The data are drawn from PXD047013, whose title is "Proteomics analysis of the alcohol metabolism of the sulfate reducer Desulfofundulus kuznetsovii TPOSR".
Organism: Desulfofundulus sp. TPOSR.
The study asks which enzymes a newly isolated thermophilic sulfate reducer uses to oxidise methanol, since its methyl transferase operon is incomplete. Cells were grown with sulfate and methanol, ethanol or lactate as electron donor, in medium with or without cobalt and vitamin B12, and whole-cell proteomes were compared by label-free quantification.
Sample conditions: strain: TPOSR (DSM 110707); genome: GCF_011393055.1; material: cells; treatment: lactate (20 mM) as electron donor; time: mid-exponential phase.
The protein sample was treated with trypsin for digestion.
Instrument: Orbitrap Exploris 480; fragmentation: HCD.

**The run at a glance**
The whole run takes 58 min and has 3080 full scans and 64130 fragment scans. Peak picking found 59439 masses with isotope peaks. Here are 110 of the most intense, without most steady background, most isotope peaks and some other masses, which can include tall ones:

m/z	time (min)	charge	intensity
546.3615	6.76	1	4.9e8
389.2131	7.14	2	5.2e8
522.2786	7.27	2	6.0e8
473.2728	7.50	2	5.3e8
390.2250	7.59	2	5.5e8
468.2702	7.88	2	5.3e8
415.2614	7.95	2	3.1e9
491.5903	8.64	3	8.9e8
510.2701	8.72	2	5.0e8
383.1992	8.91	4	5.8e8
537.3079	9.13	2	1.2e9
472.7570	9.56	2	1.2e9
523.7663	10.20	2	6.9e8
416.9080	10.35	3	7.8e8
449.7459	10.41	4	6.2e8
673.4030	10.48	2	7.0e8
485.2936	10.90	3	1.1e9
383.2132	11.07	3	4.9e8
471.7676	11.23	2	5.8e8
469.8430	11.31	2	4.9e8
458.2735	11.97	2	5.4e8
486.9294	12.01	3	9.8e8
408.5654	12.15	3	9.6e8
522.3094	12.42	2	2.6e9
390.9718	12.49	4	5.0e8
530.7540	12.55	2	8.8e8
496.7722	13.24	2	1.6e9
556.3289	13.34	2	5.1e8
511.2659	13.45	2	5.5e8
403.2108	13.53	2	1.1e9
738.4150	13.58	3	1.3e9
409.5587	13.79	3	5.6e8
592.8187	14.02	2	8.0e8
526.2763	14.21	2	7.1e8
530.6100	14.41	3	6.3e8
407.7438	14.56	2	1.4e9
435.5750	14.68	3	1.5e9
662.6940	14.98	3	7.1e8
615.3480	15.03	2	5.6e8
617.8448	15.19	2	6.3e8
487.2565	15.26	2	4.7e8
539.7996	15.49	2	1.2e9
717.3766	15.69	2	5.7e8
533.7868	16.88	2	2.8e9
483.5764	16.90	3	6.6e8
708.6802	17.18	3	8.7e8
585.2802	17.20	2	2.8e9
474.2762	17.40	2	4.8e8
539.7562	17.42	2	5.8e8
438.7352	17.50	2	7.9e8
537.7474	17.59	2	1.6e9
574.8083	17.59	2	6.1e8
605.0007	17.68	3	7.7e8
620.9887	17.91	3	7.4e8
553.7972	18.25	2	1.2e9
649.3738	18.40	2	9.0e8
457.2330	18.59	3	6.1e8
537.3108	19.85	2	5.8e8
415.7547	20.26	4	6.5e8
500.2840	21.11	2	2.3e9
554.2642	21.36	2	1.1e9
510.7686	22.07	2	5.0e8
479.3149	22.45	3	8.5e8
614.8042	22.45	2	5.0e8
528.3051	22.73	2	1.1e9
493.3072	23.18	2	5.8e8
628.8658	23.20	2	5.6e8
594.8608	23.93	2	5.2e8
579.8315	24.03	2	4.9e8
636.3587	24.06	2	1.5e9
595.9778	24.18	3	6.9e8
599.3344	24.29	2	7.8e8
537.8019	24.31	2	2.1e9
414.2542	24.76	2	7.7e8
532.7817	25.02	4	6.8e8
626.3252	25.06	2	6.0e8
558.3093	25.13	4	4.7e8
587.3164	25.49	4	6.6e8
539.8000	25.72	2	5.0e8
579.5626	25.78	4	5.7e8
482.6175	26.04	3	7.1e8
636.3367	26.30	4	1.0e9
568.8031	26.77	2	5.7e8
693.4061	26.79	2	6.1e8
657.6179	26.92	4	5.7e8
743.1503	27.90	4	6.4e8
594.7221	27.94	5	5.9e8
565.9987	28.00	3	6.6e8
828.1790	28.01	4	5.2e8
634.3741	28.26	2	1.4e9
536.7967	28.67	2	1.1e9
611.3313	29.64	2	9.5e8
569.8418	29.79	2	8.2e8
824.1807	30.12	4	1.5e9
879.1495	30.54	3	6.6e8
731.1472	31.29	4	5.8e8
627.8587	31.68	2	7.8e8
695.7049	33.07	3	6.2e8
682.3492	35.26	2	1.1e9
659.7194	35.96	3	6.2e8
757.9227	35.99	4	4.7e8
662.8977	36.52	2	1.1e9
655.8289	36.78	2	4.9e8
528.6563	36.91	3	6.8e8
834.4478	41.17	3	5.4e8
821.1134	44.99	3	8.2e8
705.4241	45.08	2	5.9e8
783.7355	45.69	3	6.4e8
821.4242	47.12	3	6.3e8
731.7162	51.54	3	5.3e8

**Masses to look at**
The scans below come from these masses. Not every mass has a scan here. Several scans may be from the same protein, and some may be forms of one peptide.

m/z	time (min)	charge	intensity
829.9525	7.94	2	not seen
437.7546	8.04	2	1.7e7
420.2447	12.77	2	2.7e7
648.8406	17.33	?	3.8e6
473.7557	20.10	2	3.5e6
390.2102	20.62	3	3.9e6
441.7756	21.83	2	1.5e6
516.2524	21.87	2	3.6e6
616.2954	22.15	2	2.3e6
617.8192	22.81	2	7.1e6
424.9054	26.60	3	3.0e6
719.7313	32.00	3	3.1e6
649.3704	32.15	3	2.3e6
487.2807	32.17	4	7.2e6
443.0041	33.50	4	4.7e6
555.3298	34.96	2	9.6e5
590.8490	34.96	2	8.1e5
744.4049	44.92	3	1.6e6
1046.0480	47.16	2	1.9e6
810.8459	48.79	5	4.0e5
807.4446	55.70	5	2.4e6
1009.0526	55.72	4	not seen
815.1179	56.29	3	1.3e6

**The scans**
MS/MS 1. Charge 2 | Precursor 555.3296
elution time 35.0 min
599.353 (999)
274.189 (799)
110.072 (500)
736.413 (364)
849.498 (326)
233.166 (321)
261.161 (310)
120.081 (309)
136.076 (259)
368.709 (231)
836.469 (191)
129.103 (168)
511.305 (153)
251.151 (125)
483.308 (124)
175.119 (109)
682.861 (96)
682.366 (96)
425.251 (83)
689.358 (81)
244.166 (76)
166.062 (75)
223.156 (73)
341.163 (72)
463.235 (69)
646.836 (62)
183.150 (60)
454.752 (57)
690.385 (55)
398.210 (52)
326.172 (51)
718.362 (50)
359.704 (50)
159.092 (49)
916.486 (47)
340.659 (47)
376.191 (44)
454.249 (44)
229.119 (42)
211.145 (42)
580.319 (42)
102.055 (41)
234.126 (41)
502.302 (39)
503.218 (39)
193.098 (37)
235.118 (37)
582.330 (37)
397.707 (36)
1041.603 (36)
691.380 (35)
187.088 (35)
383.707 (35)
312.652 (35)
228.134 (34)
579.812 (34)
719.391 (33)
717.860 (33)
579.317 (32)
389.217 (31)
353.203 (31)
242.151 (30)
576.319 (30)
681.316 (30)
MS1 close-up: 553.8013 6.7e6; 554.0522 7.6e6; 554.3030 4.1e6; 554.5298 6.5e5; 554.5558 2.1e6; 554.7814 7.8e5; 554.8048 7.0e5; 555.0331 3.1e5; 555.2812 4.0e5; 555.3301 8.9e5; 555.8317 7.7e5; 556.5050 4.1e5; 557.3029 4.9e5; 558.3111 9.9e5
ID: FIIHPLDVR
Confidence: 0.99
Alternative assignments: none in contention
Explained peaks:
599.35 y5
274.19 y2
110.07 Imm-H
736.41 y6
849.50 y7
233.17 a2
261.16 b2
120.08 Imm-F
368.71 y6^2
836.47 b7
511.31 b4
251.15 internal IH
483.31 a4
175.12 y1
425.25 y7^2
223.16 internal IH-28
463.24 internal HPLD
183.15 internal PL-28
326.17 internal PLD
359.70 y6-18^2
229.12 internal LD
211.15 internal PL
502.30 y4
235.12 internal HP
582.33 y5-17
719.39 y6-17
389.22 y3

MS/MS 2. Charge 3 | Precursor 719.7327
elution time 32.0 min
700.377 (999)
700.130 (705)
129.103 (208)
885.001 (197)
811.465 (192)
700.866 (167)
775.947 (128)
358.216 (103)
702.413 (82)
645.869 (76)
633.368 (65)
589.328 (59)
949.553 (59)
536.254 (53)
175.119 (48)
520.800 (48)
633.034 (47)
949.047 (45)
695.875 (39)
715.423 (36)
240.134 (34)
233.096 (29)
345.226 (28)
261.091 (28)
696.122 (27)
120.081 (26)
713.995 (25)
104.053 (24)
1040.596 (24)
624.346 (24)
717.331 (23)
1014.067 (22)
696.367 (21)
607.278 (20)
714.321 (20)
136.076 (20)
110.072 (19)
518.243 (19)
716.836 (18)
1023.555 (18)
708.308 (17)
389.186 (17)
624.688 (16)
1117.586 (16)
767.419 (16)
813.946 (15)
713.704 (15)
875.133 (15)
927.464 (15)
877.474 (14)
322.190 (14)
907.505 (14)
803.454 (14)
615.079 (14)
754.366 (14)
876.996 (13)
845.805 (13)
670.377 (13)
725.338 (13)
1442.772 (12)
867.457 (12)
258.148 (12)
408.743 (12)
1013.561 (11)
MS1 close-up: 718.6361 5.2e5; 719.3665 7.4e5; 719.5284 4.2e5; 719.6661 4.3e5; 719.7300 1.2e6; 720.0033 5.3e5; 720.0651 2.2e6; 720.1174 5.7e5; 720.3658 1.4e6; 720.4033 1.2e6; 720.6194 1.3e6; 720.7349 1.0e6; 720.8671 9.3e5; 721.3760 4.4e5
ID: MEKFAFIIHPLDVRDVAR
Confidence: 0.99
Alternative assignments: none in contention
Explained peaks:
885.00 y15^2
811.47 y14^2
775.95 y13^2
358.22 y6^2
702.41 y12^2
645.87 y11^2
633.37 y16^3 13C
589.33 y10^2
949.55 y16^2 13C
536.25 b4
175.12 y1
520.80 y9^2
633.03 y16^3
949.05 y16^2
715.42 y6
233.10 a2
345.23 y3
261.09 b2
120.08 Imm-F
104.05 Imm-M
1040.60 y9
1014.07 y17^2 13C
696.37 internal PLDVRD
110.07 Imm-H
518.24 b4-18
1023.56 y9-17
389.19 b3
1117.59 b9
754.37 b6
867.46 b7
1013.56 y17^2

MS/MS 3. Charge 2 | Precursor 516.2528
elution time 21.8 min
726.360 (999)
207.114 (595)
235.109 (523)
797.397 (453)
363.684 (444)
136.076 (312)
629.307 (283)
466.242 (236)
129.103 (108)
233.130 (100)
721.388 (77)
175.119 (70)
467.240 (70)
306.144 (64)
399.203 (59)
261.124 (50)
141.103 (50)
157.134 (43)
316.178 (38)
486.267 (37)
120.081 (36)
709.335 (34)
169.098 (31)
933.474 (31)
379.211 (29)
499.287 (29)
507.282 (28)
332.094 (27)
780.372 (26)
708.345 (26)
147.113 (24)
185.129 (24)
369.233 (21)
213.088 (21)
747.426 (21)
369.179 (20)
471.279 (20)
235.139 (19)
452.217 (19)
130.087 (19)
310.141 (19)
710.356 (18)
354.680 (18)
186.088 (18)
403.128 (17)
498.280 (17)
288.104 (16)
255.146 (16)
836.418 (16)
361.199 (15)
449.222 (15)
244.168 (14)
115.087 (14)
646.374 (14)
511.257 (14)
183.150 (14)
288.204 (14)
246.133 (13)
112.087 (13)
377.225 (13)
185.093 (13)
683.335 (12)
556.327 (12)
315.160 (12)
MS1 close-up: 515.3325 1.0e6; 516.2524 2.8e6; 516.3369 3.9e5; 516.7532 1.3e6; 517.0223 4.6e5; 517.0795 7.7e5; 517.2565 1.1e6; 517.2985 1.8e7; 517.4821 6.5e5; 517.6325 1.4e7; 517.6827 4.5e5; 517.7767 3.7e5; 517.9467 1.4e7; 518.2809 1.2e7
ID: AYAPYSGFR
Confidence: 0.99
Alternative assignments: none in contention
Explained peaks:
726.36 y6
207.11 a2
235.11 b2
797.40 y7
363.68 y6^2
136.08 Imm-Y
629.31 y5
466.24 y4
233.13 internal PY-28
175.12 y1
306.14 b3
399.20 y7^2
261.12 internal PY
141.10 internal AP-28
120.08 Imm-F
709.34 y6-17
169.10 internal AP
379.21 y3
780.37 y7-17
708.35 y6-18
354.68 y6-18^2
361.20 y3-18
112.09 Imm-R-17
315.16 y5^2

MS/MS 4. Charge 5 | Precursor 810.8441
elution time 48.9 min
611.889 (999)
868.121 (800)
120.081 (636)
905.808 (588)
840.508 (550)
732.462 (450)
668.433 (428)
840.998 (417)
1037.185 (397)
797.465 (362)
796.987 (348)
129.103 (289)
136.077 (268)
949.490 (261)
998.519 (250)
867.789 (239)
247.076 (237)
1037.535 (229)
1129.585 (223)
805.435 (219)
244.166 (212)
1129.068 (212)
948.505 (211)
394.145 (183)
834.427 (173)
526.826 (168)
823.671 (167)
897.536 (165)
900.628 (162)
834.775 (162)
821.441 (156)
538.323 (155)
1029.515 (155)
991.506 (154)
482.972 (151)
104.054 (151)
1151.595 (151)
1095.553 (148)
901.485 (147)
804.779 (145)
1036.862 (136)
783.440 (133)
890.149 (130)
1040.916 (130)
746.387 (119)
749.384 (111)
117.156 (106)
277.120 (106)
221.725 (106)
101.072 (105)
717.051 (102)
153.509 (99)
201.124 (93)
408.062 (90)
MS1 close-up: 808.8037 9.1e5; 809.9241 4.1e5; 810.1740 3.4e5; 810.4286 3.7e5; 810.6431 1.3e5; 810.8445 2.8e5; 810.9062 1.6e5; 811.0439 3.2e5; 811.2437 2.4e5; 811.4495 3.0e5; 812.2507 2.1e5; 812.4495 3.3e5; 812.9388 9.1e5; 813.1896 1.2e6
ID: LPVLDPSTPQEAKDM[Oxidation]TVAAFELSEQLGLPVILRPTTR via the M+1 peak
Confidence: 0.70
Alternative assignments: LPVLDP[Oxidation]STPQEAKDMTVAAFELSEQLGLPVILRPTTR via the M+1 peak [0.15]; another sequence or form [0.15]
The fragments leave the site open.
Explained peaks, taking the likeliest candidate:
611.89 y11^2
120.08 Imm-F
840.51 y15^2
732.46 y13^2
668.43 y12^2
796.99 y14^2
805.44 b8-18
1129.07 b21^2
526.83 y9^2
538.32 b5
104.05 Imm-M
746.39 b14^2
101.07 Imm-Q

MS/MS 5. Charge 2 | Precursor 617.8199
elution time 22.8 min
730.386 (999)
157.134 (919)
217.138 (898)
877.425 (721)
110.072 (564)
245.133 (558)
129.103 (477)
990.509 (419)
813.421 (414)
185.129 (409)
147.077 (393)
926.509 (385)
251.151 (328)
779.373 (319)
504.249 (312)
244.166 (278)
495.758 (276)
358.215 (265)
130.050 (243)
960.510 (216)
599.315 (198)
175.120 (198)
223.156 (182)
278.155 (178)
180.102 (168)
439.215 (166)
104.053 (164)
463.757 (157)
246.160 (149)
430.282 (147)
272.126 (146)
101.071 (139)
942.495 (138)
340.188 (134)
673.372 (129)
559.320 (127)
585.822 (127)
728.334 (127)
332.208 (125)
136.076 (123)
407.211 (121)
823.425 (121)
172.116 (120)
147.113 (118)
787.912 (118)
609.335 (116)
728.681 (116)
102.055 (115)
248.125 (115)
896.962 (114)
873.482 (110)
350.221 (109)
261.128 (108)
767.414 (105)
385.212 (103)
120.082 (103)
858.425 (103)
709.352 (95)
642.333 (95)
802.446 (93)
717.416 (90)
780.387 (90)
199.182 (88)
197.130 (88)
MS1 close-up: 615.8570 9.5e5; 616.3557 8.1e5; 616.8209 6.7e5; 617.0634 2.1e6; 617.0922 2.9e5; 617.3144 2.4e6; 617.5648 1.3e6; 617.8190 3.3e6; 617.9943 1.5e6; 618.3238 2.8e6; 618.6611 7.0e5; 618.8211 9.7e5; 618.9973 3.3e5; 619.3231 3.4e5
ID: MLLM[Oxidation]GNEAIAR
Confidence: 0.99
Alternative assignments: none in contention
Explained peaks:
730.39 y7
217.14 a2
877.43 y8
245.13 b2
990.51 y9
813.42 y8-64
926.51 y9-64
495.76 y9^2
358.22 b3
175.12 y1
439.22 y8^2
104.05 Imm-M
463.76 y9-64^2
246.16 y2
430.28 y4
673.37 y6
559.32 y5
585.82 precursor-64^2
102.06 Imm-E
385.21 internal EAIA

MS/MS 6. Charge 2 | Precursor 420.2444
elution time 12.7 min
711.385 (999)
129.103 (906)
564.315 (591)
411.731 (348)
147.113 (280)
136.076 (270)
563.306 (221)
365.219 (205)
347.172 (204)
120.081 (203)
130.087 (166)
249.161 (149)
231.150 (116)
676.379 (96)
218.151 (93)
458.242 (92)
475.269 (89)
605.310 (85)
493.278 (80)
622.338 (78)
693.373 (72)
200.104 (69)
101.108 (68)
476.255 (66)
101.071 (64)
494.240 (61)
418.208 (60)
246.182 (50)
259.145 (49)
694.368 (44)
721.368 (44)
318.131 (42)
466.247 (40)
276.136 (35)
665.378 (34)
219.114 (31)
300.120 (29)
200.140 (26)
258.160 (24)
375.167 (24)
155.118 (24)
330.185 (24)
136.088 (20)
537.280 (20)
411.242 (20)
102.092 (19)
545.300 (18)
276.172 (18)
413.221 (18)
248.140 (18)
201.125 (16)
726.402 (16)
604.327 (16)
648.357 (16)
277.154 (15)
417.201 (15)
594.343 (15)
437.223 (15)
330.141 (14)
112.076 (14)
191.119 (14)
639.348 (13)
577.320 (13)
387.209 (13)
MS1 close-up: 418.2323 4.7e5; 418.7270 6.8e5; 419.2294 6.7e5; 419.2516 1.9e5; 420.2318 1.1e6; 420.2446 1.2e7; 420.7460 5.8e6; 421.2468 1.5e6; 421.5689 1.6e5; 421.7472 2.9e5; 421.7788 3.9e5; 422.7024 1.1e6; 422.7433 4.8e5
ID: KFAQFAK
Confidence: 0.99
Alternative assignments: none in contention
Explained peaks:
711.39 y6
129.10 y1-18
564.32 y5
411.73 precursor-17^2
147.11 y1
365.22 y3
347.17 internal FAQ
120.08 Imm-F
130.09 y1-17
218.15 y2
458.24 b4-17
475.27 b4
605.31 b5-17
493.28 y4
622.34 b5
693.37 b6
200.10 internal AQ
101.11 a1
476.26 y4-17
101.07 Imm-Q
494.24 internal FAQF
418.21 internal AQFA
259.15 b2-17
276.14 internal QF
665.38 a6
219.11 internal FA
200.14 y2-18
258.16 b2-18
330.19 b3-17
411.24 precursor-18^2
276.17 b2
248.14 internal QF-28
201.13 y2-17
604.33 b5-18
594.34 a5
191.12 internal FA-28

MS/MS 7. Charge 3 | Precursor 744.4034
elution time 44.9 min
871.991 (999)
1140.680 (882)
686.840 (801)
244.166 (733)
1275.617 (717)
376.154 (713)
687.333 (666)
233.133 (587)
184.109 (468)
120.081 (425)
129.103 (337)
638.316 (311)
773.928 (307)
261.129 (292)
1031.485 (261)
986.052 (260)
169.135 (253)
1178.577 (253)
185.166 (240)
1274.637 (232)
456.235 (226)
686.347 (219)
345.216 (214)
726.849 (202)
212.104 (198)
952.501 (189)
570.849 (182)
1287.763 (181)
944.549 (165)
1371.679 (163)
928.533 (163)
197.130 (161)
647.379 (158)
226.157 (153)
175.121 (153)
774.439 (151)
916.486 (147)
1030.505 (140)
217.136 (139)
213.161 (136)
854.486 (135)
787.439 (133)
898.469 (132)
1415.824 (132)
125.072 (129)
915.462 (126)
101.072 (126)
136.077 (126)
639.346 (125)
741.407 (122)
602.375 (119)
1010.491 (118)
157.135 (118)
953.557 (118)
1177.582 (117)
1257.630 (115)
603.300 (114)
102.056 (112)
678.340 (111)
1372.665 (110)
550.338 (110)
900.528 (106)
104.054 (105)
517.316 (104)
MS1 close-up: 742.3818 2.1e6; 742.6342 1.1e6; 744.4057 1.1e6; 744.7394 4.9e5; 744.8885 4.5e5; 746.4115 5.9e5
ID: M[Oxidation]IDLPVMQFPVEKLINTAR
Confidence: 0.99
Alternative assignments: none in contention
Explained peaks:
871.99 y15^2
1140.68 y10
376.15 b3
233.13 a2
120.08 Imm-F
773.93 y13^2
261.13 b2
986.05 y17^2
456.24 internal PVMQ
570.85 y10^2
1287.76 y11
944.55 y8
928.53 y16^2
197.13 b2-64
175.12 y1
1415.82 y12
101.07 Imm-Q
603.30 internal PVMQF
102.06 Imm-E
104.05 Imm-M

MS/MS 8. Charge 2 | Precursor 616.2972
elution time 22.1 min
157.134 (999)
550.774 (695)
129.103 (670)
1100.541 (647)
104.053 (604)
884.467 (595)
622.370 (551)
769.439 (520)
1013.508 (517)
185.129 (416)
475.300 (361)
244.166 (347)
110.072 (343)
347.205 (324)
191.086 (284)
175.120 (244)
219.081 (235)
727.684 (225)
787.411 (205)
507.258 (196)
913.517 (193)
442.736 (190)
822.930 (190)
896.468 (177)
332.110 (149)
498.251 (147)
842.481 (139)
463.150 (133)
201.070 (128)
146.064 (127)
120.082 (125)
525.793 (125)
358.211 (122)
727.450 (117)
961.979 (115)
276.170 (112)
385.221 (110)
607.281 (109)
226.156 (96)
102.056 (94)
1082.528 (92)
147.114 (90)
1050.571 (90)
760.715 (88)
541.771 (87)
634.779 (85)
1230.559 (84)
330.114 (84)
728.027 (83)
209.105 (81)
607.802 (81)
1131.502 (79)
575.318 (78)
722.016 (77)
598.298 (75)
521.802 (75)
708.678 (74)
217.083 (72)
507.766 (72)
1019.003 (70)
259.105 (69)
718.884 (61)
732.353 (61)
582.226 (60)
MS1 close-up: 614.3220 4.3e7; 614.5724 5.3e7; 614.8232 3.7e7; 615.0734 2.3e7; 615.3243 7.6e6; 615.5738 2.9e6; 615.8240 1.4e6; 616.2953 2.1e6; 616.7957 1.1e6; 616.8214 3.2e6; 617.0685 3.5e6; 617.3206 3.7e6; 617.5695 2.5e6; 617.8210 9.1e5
ID: no peptide assigned

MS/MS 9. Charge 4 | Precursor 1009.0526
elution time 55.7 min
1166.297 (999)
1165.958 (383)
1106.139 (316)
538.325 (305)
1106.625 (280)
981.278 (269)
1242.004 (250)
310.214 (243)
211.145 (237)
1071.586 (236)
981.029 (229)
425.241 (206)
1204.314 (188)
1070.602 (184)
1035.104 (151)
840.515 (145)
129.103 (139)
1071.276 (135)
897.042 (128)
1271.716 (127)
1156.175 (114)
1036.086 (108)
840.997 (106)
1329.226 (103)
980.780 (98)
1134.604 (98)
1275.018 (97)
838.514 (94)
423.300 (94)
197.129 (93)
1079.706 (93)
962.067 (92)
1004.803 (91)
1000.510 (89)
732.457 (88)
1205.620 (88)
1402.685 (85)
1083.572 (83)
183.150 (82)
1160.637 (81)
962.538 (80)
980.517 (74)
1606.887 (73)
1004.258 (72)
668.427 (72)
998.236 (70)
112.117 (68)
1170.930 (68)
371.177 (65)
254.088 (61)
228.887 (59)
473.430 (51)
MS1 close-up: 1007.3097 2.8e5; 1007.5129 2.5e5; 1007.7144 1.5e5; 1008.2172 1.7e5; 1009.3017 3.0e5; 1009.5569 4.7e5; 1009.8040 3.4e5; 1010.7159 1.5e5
ID: LPVLDPSTPQEAKDMTVAAFELSEQLGLPVILRPTTR
Confidence: 0.90
Alternative assignments: none in contention
Explained peaks:
1166.30 y32^3 13C
1165.96 y32^3
1106.14 y20^2
538.33 b5
981.28 y36^4 13C2
1242.00 y34^3
310.21 b3
211.15 b2
981.03 y36^4 13C
425.24 internal PVLD
1204.31 y33^3
1070.60 y19^2
1035.10 y18^2
897.04 y16^2
1271.72 y23^2
1329.23 y24^2
980.78 y36^4
1275.02 y35^3
838.51 y7-18
423.30 b4
197.13 internal PV
1004.80 precursor-17^4
732.46 y13^2
183.15 a2
668.43 y12^2

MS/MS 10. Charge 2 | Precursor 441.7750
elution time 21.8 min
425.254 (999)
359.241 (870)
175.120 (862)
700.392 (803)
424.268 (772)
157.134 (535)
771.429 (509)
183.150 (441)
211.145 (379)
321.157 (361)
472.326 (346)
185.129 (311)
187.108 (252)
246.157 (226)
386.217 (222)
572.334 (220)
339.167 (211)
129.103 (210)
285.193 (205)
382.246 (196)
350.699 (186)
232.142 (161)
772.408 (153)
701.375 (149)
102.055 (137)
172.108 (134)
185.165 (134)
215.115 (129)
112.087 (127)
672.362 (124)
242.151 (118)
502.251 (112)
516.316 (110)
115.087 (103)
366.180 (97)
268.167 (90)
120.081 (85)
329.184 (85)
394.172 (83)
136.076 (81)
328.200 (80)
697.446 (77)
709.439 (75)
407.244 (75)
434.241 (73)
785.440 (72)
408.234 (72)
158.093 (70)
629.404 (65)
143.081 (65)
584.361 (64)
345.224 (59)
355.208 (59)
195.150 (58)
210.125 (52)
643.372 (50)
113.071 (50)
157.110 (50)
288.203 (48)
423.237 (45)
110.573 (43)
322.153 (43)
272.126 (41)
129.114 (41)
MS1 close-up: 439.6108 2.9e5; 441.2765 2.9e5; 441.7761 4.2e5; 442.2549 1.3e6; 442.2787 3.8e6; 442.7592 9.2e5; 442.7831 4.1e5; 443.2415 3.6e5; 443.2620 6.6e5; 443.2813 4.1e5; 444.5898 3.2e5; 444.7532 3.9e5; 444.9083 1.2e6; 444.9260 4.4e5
ID: no reliable match

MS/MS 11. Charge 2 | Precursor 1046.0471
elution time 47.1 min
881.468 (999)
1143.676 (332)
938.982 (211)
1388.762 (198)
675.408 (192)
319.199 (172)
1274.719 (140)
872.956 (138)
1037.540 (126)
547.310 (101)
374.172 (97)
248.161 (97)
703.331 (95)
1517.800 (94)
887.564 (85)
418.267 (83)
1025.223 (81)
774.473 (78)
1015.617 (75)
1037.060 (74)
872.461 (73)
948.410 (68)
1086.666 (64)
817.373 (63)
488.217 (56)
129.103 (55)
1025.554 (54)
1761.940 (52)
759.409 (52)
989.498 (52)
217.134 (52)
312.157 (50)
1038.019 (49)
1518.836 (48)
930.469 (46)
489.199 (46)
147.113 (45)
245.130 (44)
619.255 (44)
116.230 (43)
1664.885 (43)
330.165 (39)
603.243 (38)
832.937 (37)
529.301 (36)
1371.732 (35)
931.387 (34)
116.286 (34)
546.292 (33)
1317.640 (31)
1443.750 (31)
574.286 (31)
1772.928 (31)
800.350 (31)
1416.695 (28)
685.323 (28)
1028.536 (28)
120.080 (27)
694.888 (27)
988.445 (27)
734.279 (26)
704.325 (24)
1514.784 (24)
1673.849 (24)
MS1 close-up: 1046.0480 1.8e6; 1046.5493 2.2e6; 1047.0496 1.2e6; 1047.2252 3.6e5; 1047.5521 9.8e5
ID: no confident match

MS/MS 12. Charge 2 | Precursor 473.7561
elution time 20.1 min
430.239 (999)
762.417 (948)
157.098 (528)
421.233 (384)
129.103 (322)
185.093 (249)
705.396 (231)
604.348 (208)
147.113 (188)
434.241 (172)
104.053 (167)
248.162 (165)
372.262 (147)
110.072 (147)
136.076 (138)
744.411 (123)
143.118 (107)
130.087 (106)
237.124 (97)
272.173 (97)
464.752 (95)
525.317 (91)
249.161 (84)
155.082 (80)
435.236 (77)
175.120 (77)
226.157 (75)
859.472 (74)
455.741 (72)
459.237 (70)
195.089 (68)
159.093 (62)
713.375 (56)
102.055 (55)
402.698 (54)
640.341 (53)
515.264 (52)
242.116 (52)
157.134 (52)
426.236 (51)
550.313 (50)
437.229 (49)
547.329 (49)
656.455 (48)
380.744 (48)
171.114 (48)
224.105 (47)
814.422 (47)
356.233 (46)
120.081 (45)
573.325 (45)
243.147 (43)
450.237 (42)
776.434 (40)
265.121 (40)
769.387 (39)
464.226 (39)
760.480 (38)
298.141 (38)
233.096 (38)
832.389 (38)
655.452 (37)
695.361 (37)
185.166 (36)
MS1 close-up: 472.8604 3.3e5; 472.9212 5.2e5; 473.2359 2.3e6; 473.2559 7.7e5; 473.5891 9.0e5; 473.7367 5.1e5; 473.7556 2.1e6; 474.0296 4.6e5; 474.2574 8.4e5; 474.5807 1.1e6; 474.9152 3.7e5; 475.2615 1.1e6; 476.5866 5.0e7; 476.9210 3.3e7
ID: SPGTGLWTK
Confidence: 0.99
Alternative assignments: none in contention
Explained peaks:
430.24 y8^2
762.42 y7
157.10 a2
421.23 y8-18^2
129.10 y1-18
185.09 b2
705.40 y6
604.35 y5
147.11 y1
434.24 y3
248.16 y2
744.41 y7-18
143.12 internal GL-28
130.09 y1-17
464.75 precursor-18^2
155.08 internal PG
859.47 y8
159.09 Imm-W
242.12 b3
426.24 internal PGTGL
547.33 y4
171.11 internal GL
224.11 b3-18

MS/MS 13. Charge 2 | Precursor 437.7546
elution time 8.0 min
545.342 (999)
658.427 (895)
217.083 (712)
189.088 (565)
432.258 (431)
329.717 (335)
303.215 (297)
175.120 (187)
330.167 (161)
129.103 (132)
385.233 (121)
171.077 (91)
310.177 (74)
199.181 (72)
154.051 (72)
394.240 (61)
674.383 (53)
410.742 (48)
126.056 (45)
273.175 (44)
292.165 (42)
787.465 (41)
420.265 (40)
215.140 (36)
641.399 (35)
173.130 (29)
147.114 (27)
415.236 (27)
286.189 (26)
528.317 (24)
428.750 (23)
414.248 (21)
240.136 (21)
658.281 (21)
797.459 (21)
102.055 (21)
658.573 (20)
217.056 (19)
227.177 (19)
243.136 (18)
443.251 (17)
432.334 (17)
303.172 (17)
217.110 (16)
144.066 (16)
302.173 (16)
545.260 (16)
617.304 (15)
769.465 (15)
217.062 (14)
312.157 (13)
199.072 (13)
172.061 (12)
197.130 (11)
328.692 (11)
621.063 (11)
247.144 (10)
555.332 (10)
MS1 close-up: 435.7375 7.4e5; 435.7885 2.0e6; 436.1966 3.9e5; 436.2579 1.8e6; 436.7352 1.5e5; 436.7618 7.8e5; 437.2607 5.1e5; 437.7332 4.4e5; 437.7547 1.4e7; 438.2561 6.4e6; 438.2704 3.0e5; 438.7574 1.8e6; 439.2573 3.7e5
ID: SEIIEKR
Confidence: 0.95
Alternative assignments: none in contention
Explained peaks:
545.34 y4
658.43 y5
217.08 b2
189.09 a2
432.26 y3
329.72 y5^2
303.22 y2
175.12 y1
330.17 b3
385.23 y6-18^2
199.18 internal II-28
394.24 y6^2
273.18 y4^2
787.47 y6
215.14 internal EI-28
641.40 y5-17
286.19 y2-17
528.32 y4-17
428.75 precursor-18^2
414.25 y3-18
102.06 Imm-E
227.18 internal II
243.14 internal EI
443.25 b4
302.17 a3
769.47 y6-18
312.16 b3-18
199.07 b2-18

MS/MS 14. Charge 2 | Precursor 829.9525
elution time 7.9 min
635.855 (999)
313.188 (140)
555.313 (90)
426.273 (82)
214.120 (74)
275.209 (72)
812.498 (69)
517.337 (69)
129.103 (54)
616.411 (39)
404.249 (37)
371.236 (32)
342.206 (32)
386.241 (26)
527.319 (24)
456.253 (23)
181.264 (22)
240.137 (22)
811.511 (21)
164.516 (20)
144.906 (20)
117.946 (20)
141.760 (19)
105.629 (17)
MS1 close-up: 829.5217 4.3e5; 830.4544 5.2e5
ID: unassigned

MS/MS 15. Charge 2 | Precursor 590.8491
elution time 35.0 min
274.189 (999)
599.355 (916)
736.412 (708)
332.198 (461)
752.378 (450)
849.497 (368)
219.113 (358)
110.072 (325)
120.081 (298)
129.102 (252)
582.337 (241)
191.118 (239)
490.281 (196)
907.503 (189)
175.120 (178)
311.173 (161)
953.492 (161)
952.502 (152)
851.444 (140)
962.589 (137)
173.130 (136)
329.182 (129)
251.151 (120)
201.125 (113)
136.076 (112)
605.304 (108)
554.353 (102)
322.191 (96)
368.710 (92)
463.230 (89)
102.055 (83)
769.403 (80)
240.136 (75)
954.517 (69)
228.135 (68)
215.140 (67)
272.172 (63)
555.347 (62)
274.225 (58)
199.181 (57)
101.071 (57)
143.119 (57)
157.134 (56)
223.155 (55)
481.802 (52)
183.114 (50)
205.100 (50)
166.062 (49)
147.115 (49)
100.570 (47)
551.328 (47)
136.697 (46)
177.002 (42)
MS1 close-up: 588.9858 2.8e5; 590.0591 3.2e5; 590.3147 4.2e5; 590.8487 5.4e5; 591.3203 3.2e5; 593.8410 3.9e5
Against scan 1, the neutral mass is about 71.04 Da heavier. The two peak together, so the shorter may have broken off the longer in the ion source. The peaks in common include scan 1's y1, y2, y5, y6, y6^2 and y7. Moved by the same mass: scan 1's b2 to 332.20 (b3 here), b4 to 582.34 (b5 here), b7 to 907.50 (b8 here).
ID: AFIIHPLDVR
Confidence: 0.99
Alternative assignments: none in contention
Explained peaks:
274.19 y2
599.36 y5
736.41 y6
332.20 b3
849.50 y7
219.11 b2
110.07 Imm-H
120.08 Imm-F
582.34 b5
191.12 a2
907.50 b8
175.12 y1
962.59 y8
251.15 internal IH
368.71 y6^2
463.23 internal HPLD
223.16 internal IH-28

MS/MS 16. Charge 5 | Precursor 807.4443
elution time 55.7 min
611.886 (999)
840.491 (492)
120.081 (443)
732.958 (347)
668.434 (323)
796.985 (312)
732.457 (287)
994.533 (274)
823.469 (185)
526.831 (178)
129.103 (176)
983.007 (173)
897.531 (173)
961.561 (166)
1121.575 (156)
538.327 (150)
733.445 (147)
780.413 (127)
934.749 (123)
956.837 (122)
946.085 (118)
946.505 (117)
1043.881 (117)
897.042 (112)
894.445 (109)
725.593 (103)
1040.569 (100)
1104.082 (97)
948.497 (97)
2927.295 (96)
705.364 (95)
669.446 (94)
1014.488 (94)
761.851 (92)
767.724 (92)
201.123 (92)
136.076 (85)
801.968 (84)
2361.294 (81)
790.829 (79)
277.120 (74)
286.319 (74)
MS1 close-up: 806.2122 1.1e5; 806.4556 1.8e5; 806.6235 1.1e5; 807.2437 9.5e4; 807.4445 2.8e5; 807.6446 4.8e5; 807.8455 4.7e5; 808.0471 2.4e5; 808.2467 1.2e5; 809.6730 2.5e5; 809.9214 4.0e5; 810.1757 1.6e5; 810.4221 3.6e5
Same neutral mass as scan 9, in a different charge state and at about the same time. Shared peaks include that scan's b5, y12^2, y13^2 and y16^2.
ID: LPVLDPSTPQEAKDMTVAAFELSEQLGLPVILRPTTR
Confidence: 0.90
Alternative assignments: none in contention
Explained peaks:
611.89 y11^2
840.49 y15^2
120.08 Imm-F
732.96 y13^2 13C
668.43 y12^2
796.99 y14^2
732.46 y13^2
823.47 b8
526.83 y9^2
983.01 b19^2
961.56 y17^2
538.33 b5
897.04 y16^2
201.12 internal TV
277.12 internal FE

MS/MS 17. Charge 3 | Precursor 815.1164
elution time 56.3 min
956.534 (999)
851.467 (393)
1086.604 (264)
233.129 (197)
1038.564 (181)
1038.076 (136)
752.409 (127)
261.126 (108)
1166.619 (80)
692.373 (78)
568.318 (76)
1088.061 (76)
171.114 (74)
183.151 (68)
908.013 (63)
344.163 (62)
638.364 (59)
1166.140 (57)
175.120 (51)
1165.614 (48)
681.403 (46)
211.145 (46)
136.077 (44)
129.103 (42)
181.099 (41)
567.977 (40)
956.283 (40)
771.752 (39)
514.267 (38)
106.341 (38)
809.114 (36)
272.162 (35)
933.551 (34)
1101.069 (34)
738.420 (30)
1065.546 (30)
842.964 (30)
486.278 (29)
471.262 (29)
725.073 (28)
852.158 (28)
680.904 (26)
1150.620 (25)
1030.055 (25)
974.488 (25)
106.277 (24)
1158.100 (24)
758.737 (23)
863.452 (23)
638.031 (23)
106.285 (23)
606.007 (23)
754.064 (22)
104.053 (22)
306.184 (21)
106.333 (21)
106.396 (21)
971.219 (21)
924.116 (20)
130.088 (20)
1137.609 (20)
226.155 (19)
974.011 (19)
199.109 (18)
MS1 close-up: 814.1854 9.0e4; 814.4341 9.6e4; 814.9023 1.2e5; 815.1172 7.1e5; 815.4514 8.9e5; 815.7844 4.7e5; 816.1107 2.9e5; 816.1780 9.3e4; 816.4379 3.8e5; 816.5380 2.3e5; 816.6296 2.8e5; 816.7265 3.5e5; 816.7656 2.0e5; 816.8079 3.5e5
ID: IGTPYPLPEDLVLEFLSRVER
Confidence: 0.99
Alternative assignments: none in contention
Explained peaks:
956.53 y16^2
851.47 y14^2
1086.60 y18^2
233.13 internal PY-28
1038.08 y17^2
261.13 internal PY
568.32 internal PYPLP
171.11 b2
183.15 internal PL-28
908.01 y15^2
175.12 y1
211.15 internal PL
136.08 Imm-Y
181.10 internal TP-18
514.27 b5-18
809.11 precursor-18^3
272.16 b3
738.42 y12^2
842.96 y14-17^2
471.26 internal PYPL
680.90 y11^2
199.11 internal TP

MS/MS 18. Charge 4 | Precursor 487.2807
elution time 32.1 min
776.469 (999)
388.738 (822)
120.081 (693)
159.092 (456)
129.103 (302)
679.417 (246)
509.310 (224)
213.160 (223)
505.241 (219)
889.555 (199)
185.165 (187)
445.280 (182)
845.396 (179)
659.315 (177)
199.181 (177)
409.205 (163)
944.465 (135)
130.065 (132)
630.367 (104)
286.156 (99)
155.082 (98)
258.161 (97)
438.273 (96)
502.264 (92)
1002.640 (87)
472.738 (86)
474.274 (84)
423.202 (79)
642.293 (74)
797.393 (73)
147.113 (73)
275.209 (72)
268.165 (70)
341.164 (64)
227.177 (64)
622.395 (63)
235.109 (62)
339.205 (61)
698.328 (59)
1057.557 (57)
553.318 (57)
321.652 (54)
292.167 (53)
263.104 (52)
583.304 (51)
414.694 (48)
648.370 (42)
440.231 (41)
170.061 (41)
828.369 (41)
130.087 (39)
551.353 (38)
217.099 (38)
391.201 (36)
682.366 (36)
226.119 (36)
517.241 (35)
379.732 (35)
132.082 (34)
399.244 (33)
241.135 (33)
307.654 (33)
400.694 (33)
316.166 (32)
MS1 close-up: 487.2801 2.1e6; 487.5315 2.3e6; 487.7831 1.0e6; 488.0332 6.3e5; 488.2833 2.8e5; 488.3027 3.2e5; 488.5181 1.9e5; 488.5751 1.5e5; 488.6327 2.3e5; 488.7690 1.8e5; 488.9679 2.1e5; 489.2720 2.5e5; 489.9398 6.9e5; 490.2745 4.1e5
ID: FDKNPGWVILPGLAYKK
Confidence: 0.99
Alternative assignments: none in contention
Explained peaks:
776.47 y7
388.74 y7^2
120.08 Imm-F
159.09 Imm-W
129.10 y1-18
679.42 y6
509.31 y4
213.16 internal VI
505.24 b4
889.56 y8
185.17 internal VI-28
445.28 y8^2
845.40 b7
659.32 b6
199.18 internal IL-28
944.47 b8
630.37 internal PGLAYK
286.16 internal WV
155.08 internal PG
258.16 internal WV-28
438.27 y3
1002.64 y9
472.74 b8^2
423.20 b7^2
642.29 b6-17
147.11 y1
275.21 y2
268.17 internal LPG
341.16 internal PGW
227.18 internal IL
622.40 y5
235.11 a2
339.21 internal PGLA
1057.56 b9
553.32 internal PGWVI
321.65 b6-17^2
292.17 internal YK
263.10 b2
440.23 internal PGWV
828.37 b7-17
130.09 y1-17
551.35 y10^2
391.20 b3
399.24 internal WVI

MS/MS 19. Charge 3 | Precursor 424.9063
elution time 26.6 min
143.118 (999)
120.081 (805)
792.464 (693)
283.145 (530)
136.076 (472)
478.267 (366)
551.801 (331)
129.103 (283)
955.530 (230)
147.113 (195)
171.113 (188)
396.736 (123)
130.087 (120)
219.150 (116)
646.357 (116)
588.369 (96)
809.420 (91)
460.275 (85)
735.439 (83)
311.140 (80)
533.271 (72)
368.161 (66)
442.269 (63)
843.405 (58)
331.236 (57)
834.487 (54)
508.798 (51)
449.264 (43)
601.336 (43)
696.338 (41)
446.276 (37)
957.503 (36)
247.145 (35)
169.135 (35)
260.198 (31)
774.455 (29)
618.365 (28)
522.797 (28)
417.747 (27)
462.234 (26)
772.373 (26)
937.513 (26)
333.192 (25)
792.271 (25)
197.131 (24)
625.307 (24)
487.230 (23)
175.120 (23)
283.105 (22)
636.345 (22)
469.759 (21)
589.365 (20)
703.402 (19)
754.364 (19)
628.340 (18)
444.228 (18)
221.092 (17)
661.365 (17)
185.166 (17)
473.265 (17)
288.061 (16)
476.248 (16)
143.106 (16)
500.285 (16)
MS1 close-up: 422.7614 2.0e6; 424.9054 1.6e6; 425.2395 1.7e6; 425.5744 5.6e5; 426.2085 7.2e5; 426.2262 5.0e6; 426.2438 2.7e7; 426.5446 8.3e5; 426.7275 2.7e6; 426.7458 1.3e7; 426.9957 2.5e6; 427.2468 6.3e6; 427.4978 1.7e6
ID: AVFYGFKEALK
Confidence: 0.99
Alternative assignments: none in contention
Explained peaks:
143.12 a2
120.08 Imm-F
792.46 y7
283.15 internal FY-28
136.08 Imm-Y
478.27 y8^2
551.80 y9^2
129.10 y1-18
955.53 y8
147.11 y1
171.11 b2
396.74 y7^2
130.09 y1-17
219.15 internal VF-28
588.37 y5
460.28 y4
735.44 y6
311.14 internal FY
368.16 internal FYG
442.27 y4-18
331.24 y3
601.34 y10^2
247.15 internal VF
260.20 y2
774.46 y7-18
462.23 internal GFKE
937.51 y8-18
333.19 internal GFK
469.76 y8-17^2
221.09 internal YG

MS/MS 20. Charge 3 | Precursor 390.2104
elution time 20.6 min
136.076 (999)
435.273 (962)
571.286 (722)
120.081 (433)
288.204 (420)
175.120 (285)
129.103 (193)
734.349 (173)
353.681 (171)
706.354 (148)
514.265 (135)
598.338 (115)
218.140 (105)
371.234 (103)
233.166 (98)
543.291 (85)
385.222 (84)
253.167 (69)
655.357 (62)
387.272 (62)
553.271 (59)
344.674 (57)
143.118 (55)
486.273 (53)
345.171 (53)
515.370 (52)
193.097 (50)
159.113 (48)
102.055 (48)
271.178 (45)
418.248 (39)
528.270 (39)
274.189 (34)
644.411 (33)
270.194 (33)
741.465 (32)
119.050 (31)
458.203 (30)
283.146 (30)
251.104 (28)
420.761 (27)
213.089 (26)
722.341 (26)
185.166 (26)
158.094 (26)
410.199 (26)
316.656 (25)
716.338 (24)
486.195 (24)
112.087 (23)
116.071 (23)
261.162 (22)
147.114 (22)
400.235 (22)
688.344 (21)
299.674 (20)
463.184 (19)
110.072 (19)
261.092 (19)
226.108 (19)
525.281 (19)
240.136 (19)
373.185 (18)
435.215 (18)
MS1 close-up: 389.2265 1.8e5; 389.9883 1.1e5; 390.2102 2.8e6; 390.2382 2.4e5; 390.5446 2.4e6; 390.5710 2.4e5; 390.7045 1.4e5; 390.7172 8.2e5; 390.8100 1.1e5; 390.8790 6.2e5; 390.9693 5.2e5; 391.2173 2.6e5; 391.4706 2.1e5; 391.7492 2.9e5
ID: LRDQ[Deamidated]GYFIR
Confidence: 0.99
Alternative assignments: none in contention
Explained peaks:
136.08 Imm-Y
435.27 y3
571.29 b5
120.08 Imm-F
288.20 y2
175.12 y1
734.35 b6
706.35 a6
514.27 b4
598.34 y4
218.14 y3^2
233.17 internal FI-28
543.29 a5
385.22 b3
253.17 b2-17
655.36 y5
553.27 b5-18
271.18 y2-17
418.25 y3-17
528.27 y8^2
270.19 b2
458.20 internal RDQ[Deamidated]G
158.09 y1-17
716.34 b6-18
112.09 Imm-R-17
261.16 internal FI
299.67 y4^2

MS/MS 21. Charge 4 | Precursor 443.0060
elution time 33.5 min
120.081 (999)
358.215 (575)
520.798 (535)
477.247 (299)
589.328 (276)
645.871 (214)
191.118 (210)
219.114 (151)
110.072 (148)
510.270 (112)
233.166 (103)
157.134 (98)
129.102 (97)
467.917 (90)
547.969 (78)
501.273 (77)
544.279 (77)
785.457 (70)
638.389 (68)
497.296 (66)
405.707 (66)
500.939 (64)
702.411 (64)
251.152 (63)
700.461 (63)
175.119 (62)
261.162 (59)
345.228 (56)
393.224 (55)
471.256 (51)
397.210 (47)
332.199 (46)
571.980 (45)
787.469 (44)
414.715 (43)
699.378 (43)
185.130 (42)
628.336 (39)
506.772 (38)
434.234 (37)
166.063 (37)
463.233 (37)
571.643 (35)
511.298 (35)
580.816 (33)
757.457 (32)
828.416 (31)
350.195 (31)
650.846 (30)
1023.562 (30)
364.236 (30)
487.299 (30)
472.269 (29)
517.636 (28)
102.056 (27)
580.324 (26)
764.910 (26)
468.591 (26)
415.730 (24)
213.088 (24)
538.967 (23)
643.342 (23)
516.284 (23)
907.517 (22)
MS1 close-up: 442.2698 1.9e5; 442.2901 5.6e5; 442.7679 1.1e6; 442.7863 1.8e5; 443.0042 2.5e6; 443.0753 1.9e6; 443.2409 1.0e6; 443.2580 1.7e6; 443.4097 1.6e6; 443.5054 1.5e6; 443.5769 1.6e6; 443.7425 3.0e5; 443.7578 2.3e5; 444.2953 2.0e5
Against scan 2, the neutral mass is about 388.18 Da lighter. The peaks in common include scan 2's y1, y3, y6^2, y9^2, y10^2, y11^2 and y12^2.
ID: FAFIIHPLDVRDVAR
Confidence: 0.99
Alternative assignments: none in contention
Explained peaks:
120.08 Imm-F
358.22 y6^2
520.80 y9^2
589.33 y10^2
645.87 y11^2
191.12 a2
219.11 b2
110.07 Imm-H
233.17 internal FI-28
702.41 y12^2
251.15 internal IH
175.12 y1
261.16 internal FI
345.23 y3
393.22 y10^3
332.20 internal AFI
463.23 internal HPLD
580.82 y10-17^2
1023.56 y9-17
364.24 internal IIH
472.27 y8^2
517.64 y13^3
580.32 y10-18^2
415.73 y7^2

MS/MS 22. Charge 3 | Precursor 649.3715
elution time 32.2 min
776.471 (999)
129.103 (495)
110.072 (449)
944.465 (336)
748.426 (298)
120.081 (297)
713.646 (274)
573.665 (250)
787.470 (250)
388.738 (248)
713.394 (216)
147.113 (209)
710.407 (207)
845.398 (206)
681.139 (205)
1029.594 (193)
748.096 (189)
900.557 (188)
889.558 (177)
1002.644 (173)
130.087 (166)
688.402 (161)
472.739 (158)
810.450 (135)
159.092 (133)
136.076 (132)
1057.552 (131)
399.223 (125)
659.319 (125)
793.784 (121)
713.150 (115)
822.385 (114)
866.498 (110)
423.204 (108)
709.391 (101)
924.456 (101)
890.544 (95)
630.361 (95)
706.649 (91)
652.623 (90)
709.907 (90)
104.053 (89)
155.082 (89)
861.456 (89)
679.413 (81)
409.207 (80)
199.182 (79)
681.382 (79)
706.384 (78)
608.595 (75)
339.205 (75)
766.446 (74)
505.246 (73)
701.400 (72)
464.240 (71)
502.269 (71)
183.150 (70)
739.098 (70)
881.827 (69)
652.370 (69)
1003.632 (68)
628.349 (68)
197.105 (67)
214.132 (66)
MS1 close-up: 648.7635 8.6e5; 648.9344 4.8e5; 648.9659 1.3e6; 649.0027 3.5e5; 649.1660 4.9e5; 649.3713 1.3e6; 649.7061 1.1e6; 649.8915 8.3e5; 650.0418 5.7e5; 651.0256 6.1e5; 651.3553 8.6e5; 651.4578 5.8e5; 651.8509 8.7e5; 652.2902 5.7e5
The same neutral mass as scan 18, in a different charge state and at about the same time. The peaks in common include that scan's b8^2, b9, y1, y6, y7, y7^2, y8 and y9.
ID: FDKNPGWVILPGLAYKK
Confidence: 0.99
Alternative assignments: none in contention
Explained peaks:
776.47 y7
129.10 y1-18
944.47 b8
120.08 Imm-F
388.74 y7^2
147.11 y1
710.41 b13-18^2
845.40 b7
889.56 y8
1002.64 y9
130.09 y1-17
472.74 b8^2
159.09 Imm-W
136.08 Imm-Y
1057.55 b9
659.32 b6
423.20 b7^2
630.36 internal PGLAYK
679.41 y6
339.21 internal PGLA
505.25 b4
502.27 internal PGLAY
Further peaks fit a co-eluting peptide: LGVEIVTNAVVGK, charge 2, m/z 649.89; its peaks: b4 399.22, y7 688.40, y8 787.47, y9 900.56, y10 1029.59

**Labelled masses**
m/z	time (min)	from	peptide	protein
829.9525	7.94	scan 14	unknown	-
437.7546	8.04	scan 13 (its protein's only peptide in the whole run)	SEIIEKR	Uncharacterized protein (A0A1M6EVY2) (rests on one peptide)
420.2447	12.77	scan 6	KFAQFAK	Indolepyruvate oxidoreductase subunit IorA (A0A1M6APK7)
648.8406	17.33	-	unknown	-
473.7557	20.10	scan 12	SPGTGLWTK	protein acetyllysine N-acetyltransferase (A0A6N7ILX5)
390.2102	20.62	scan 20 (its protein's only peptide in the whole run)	LRDQ[Deamidated]GYFIR	Aldehyde ferredoxin oxidoreductase (A0A6N7IMD1) (rests on one peptide)
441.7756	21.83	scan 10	unknown	-
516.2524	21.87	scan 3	AYAPYSGFR	Cytidine deaminase (A0A1M6A967)
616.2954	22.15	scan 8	unknown	-
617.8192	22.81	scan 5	MLLM[Oxidation]GNEAIAR	Indolepyruvate oxidoreductase subunit IorA (A0A1M6APK7)
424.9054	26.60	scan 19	AVFYGFKEALK	Indolepyruvate oxidoreductase subunit IorA (A0A1M6APK7)
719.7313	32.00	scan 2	MEKFAFIIHPLDVRDVAR	Predicted amino acid dehydrogenase (A0A1M6JXE3)
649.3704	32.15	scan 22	FDKNPGWVILPGLAYKK	Indolepyruvate oxidoreductase subunit IorA (A0A1M6APK7)
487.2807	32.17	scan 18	FDKNPGWVILPGLAYKK	Indolepyruvate oxidoreductase subunit IorA (A0A1M6APK7)
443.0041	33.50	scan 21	FAFIIHPLDVRDVAR	Predicted amino acid dehydrogenase (A0A1M6JXE3)
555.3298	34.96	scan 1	FIIHPLDVR	Predicted amino acid dehydrogenase (A0A1M6JXE3)
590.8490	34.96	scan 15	AFIIHPLDVR	Predicted amino acid dehydrogenase (A0A1M6JXE3)
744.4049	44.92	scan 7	M[Oxidation]IDLPVMQFPVEKLINTAR	Cytidine deaminase (A0A1M6A967)
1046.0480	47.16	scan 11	unknown	-
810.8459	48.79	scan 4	LPVLDPSTPQEAKDM[Oxidation]TVAAFELSEQLGLPVILRPTTR via the M+1 peak (uncertain)	Indolepyruvate oxidoreductase subunit IorA (A0A1M6APK7), if the peptide is right
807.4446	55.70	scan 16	LPVLDPSTPQEAKDMTVAAFELSEQLGLPVILRPTTR	Indolepyruvate oxidoreductase subunit IorA (A0A1M6APK7)
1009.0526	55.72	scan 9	LPVLDPSTPQEAKDMTVAAFELSEQLGLPVILRPTTR	Indolepyruvate oxidoreductase subunit IorA (A0A1M6APK7)
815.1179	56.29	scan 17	IGTPYPLPEDLVLEFLSRVER	Indolepyruvate oxidoreductase subunit IorA (A0A1M6APK7)

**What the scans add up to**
- Scans 1, 2, 15 and 21: 4 peptides of Predicted amino acid dehydrogenase (SAMN02745219_02727, A0A1M6JXE3, Desulfofundulus thermosubterraneus). These scans cover residues 1-18 of its 369 residues.
- Scans 3 and 7: 2 peptides of Cytidine deaminase (SAMN02745219_00050, A0A1M6A967, Desulfofundulus thermosubterraneus). These scans cover residues 1-19 and 25-33 of its 159 residues.
- Scans 5, 6, 9, 16, 17, 18, 19 and 22: 6 peptides of Indolepyruvate oxidoreductase subunit IorA (SAMN02745219_00227, A0A1M6APK7, Desulfofundulus thermosubterraneus). These scans cover residues 7-17, 125-168, 190-206, 263-283 and 373-383 of its 606 residues. Scan 4 may belong here too.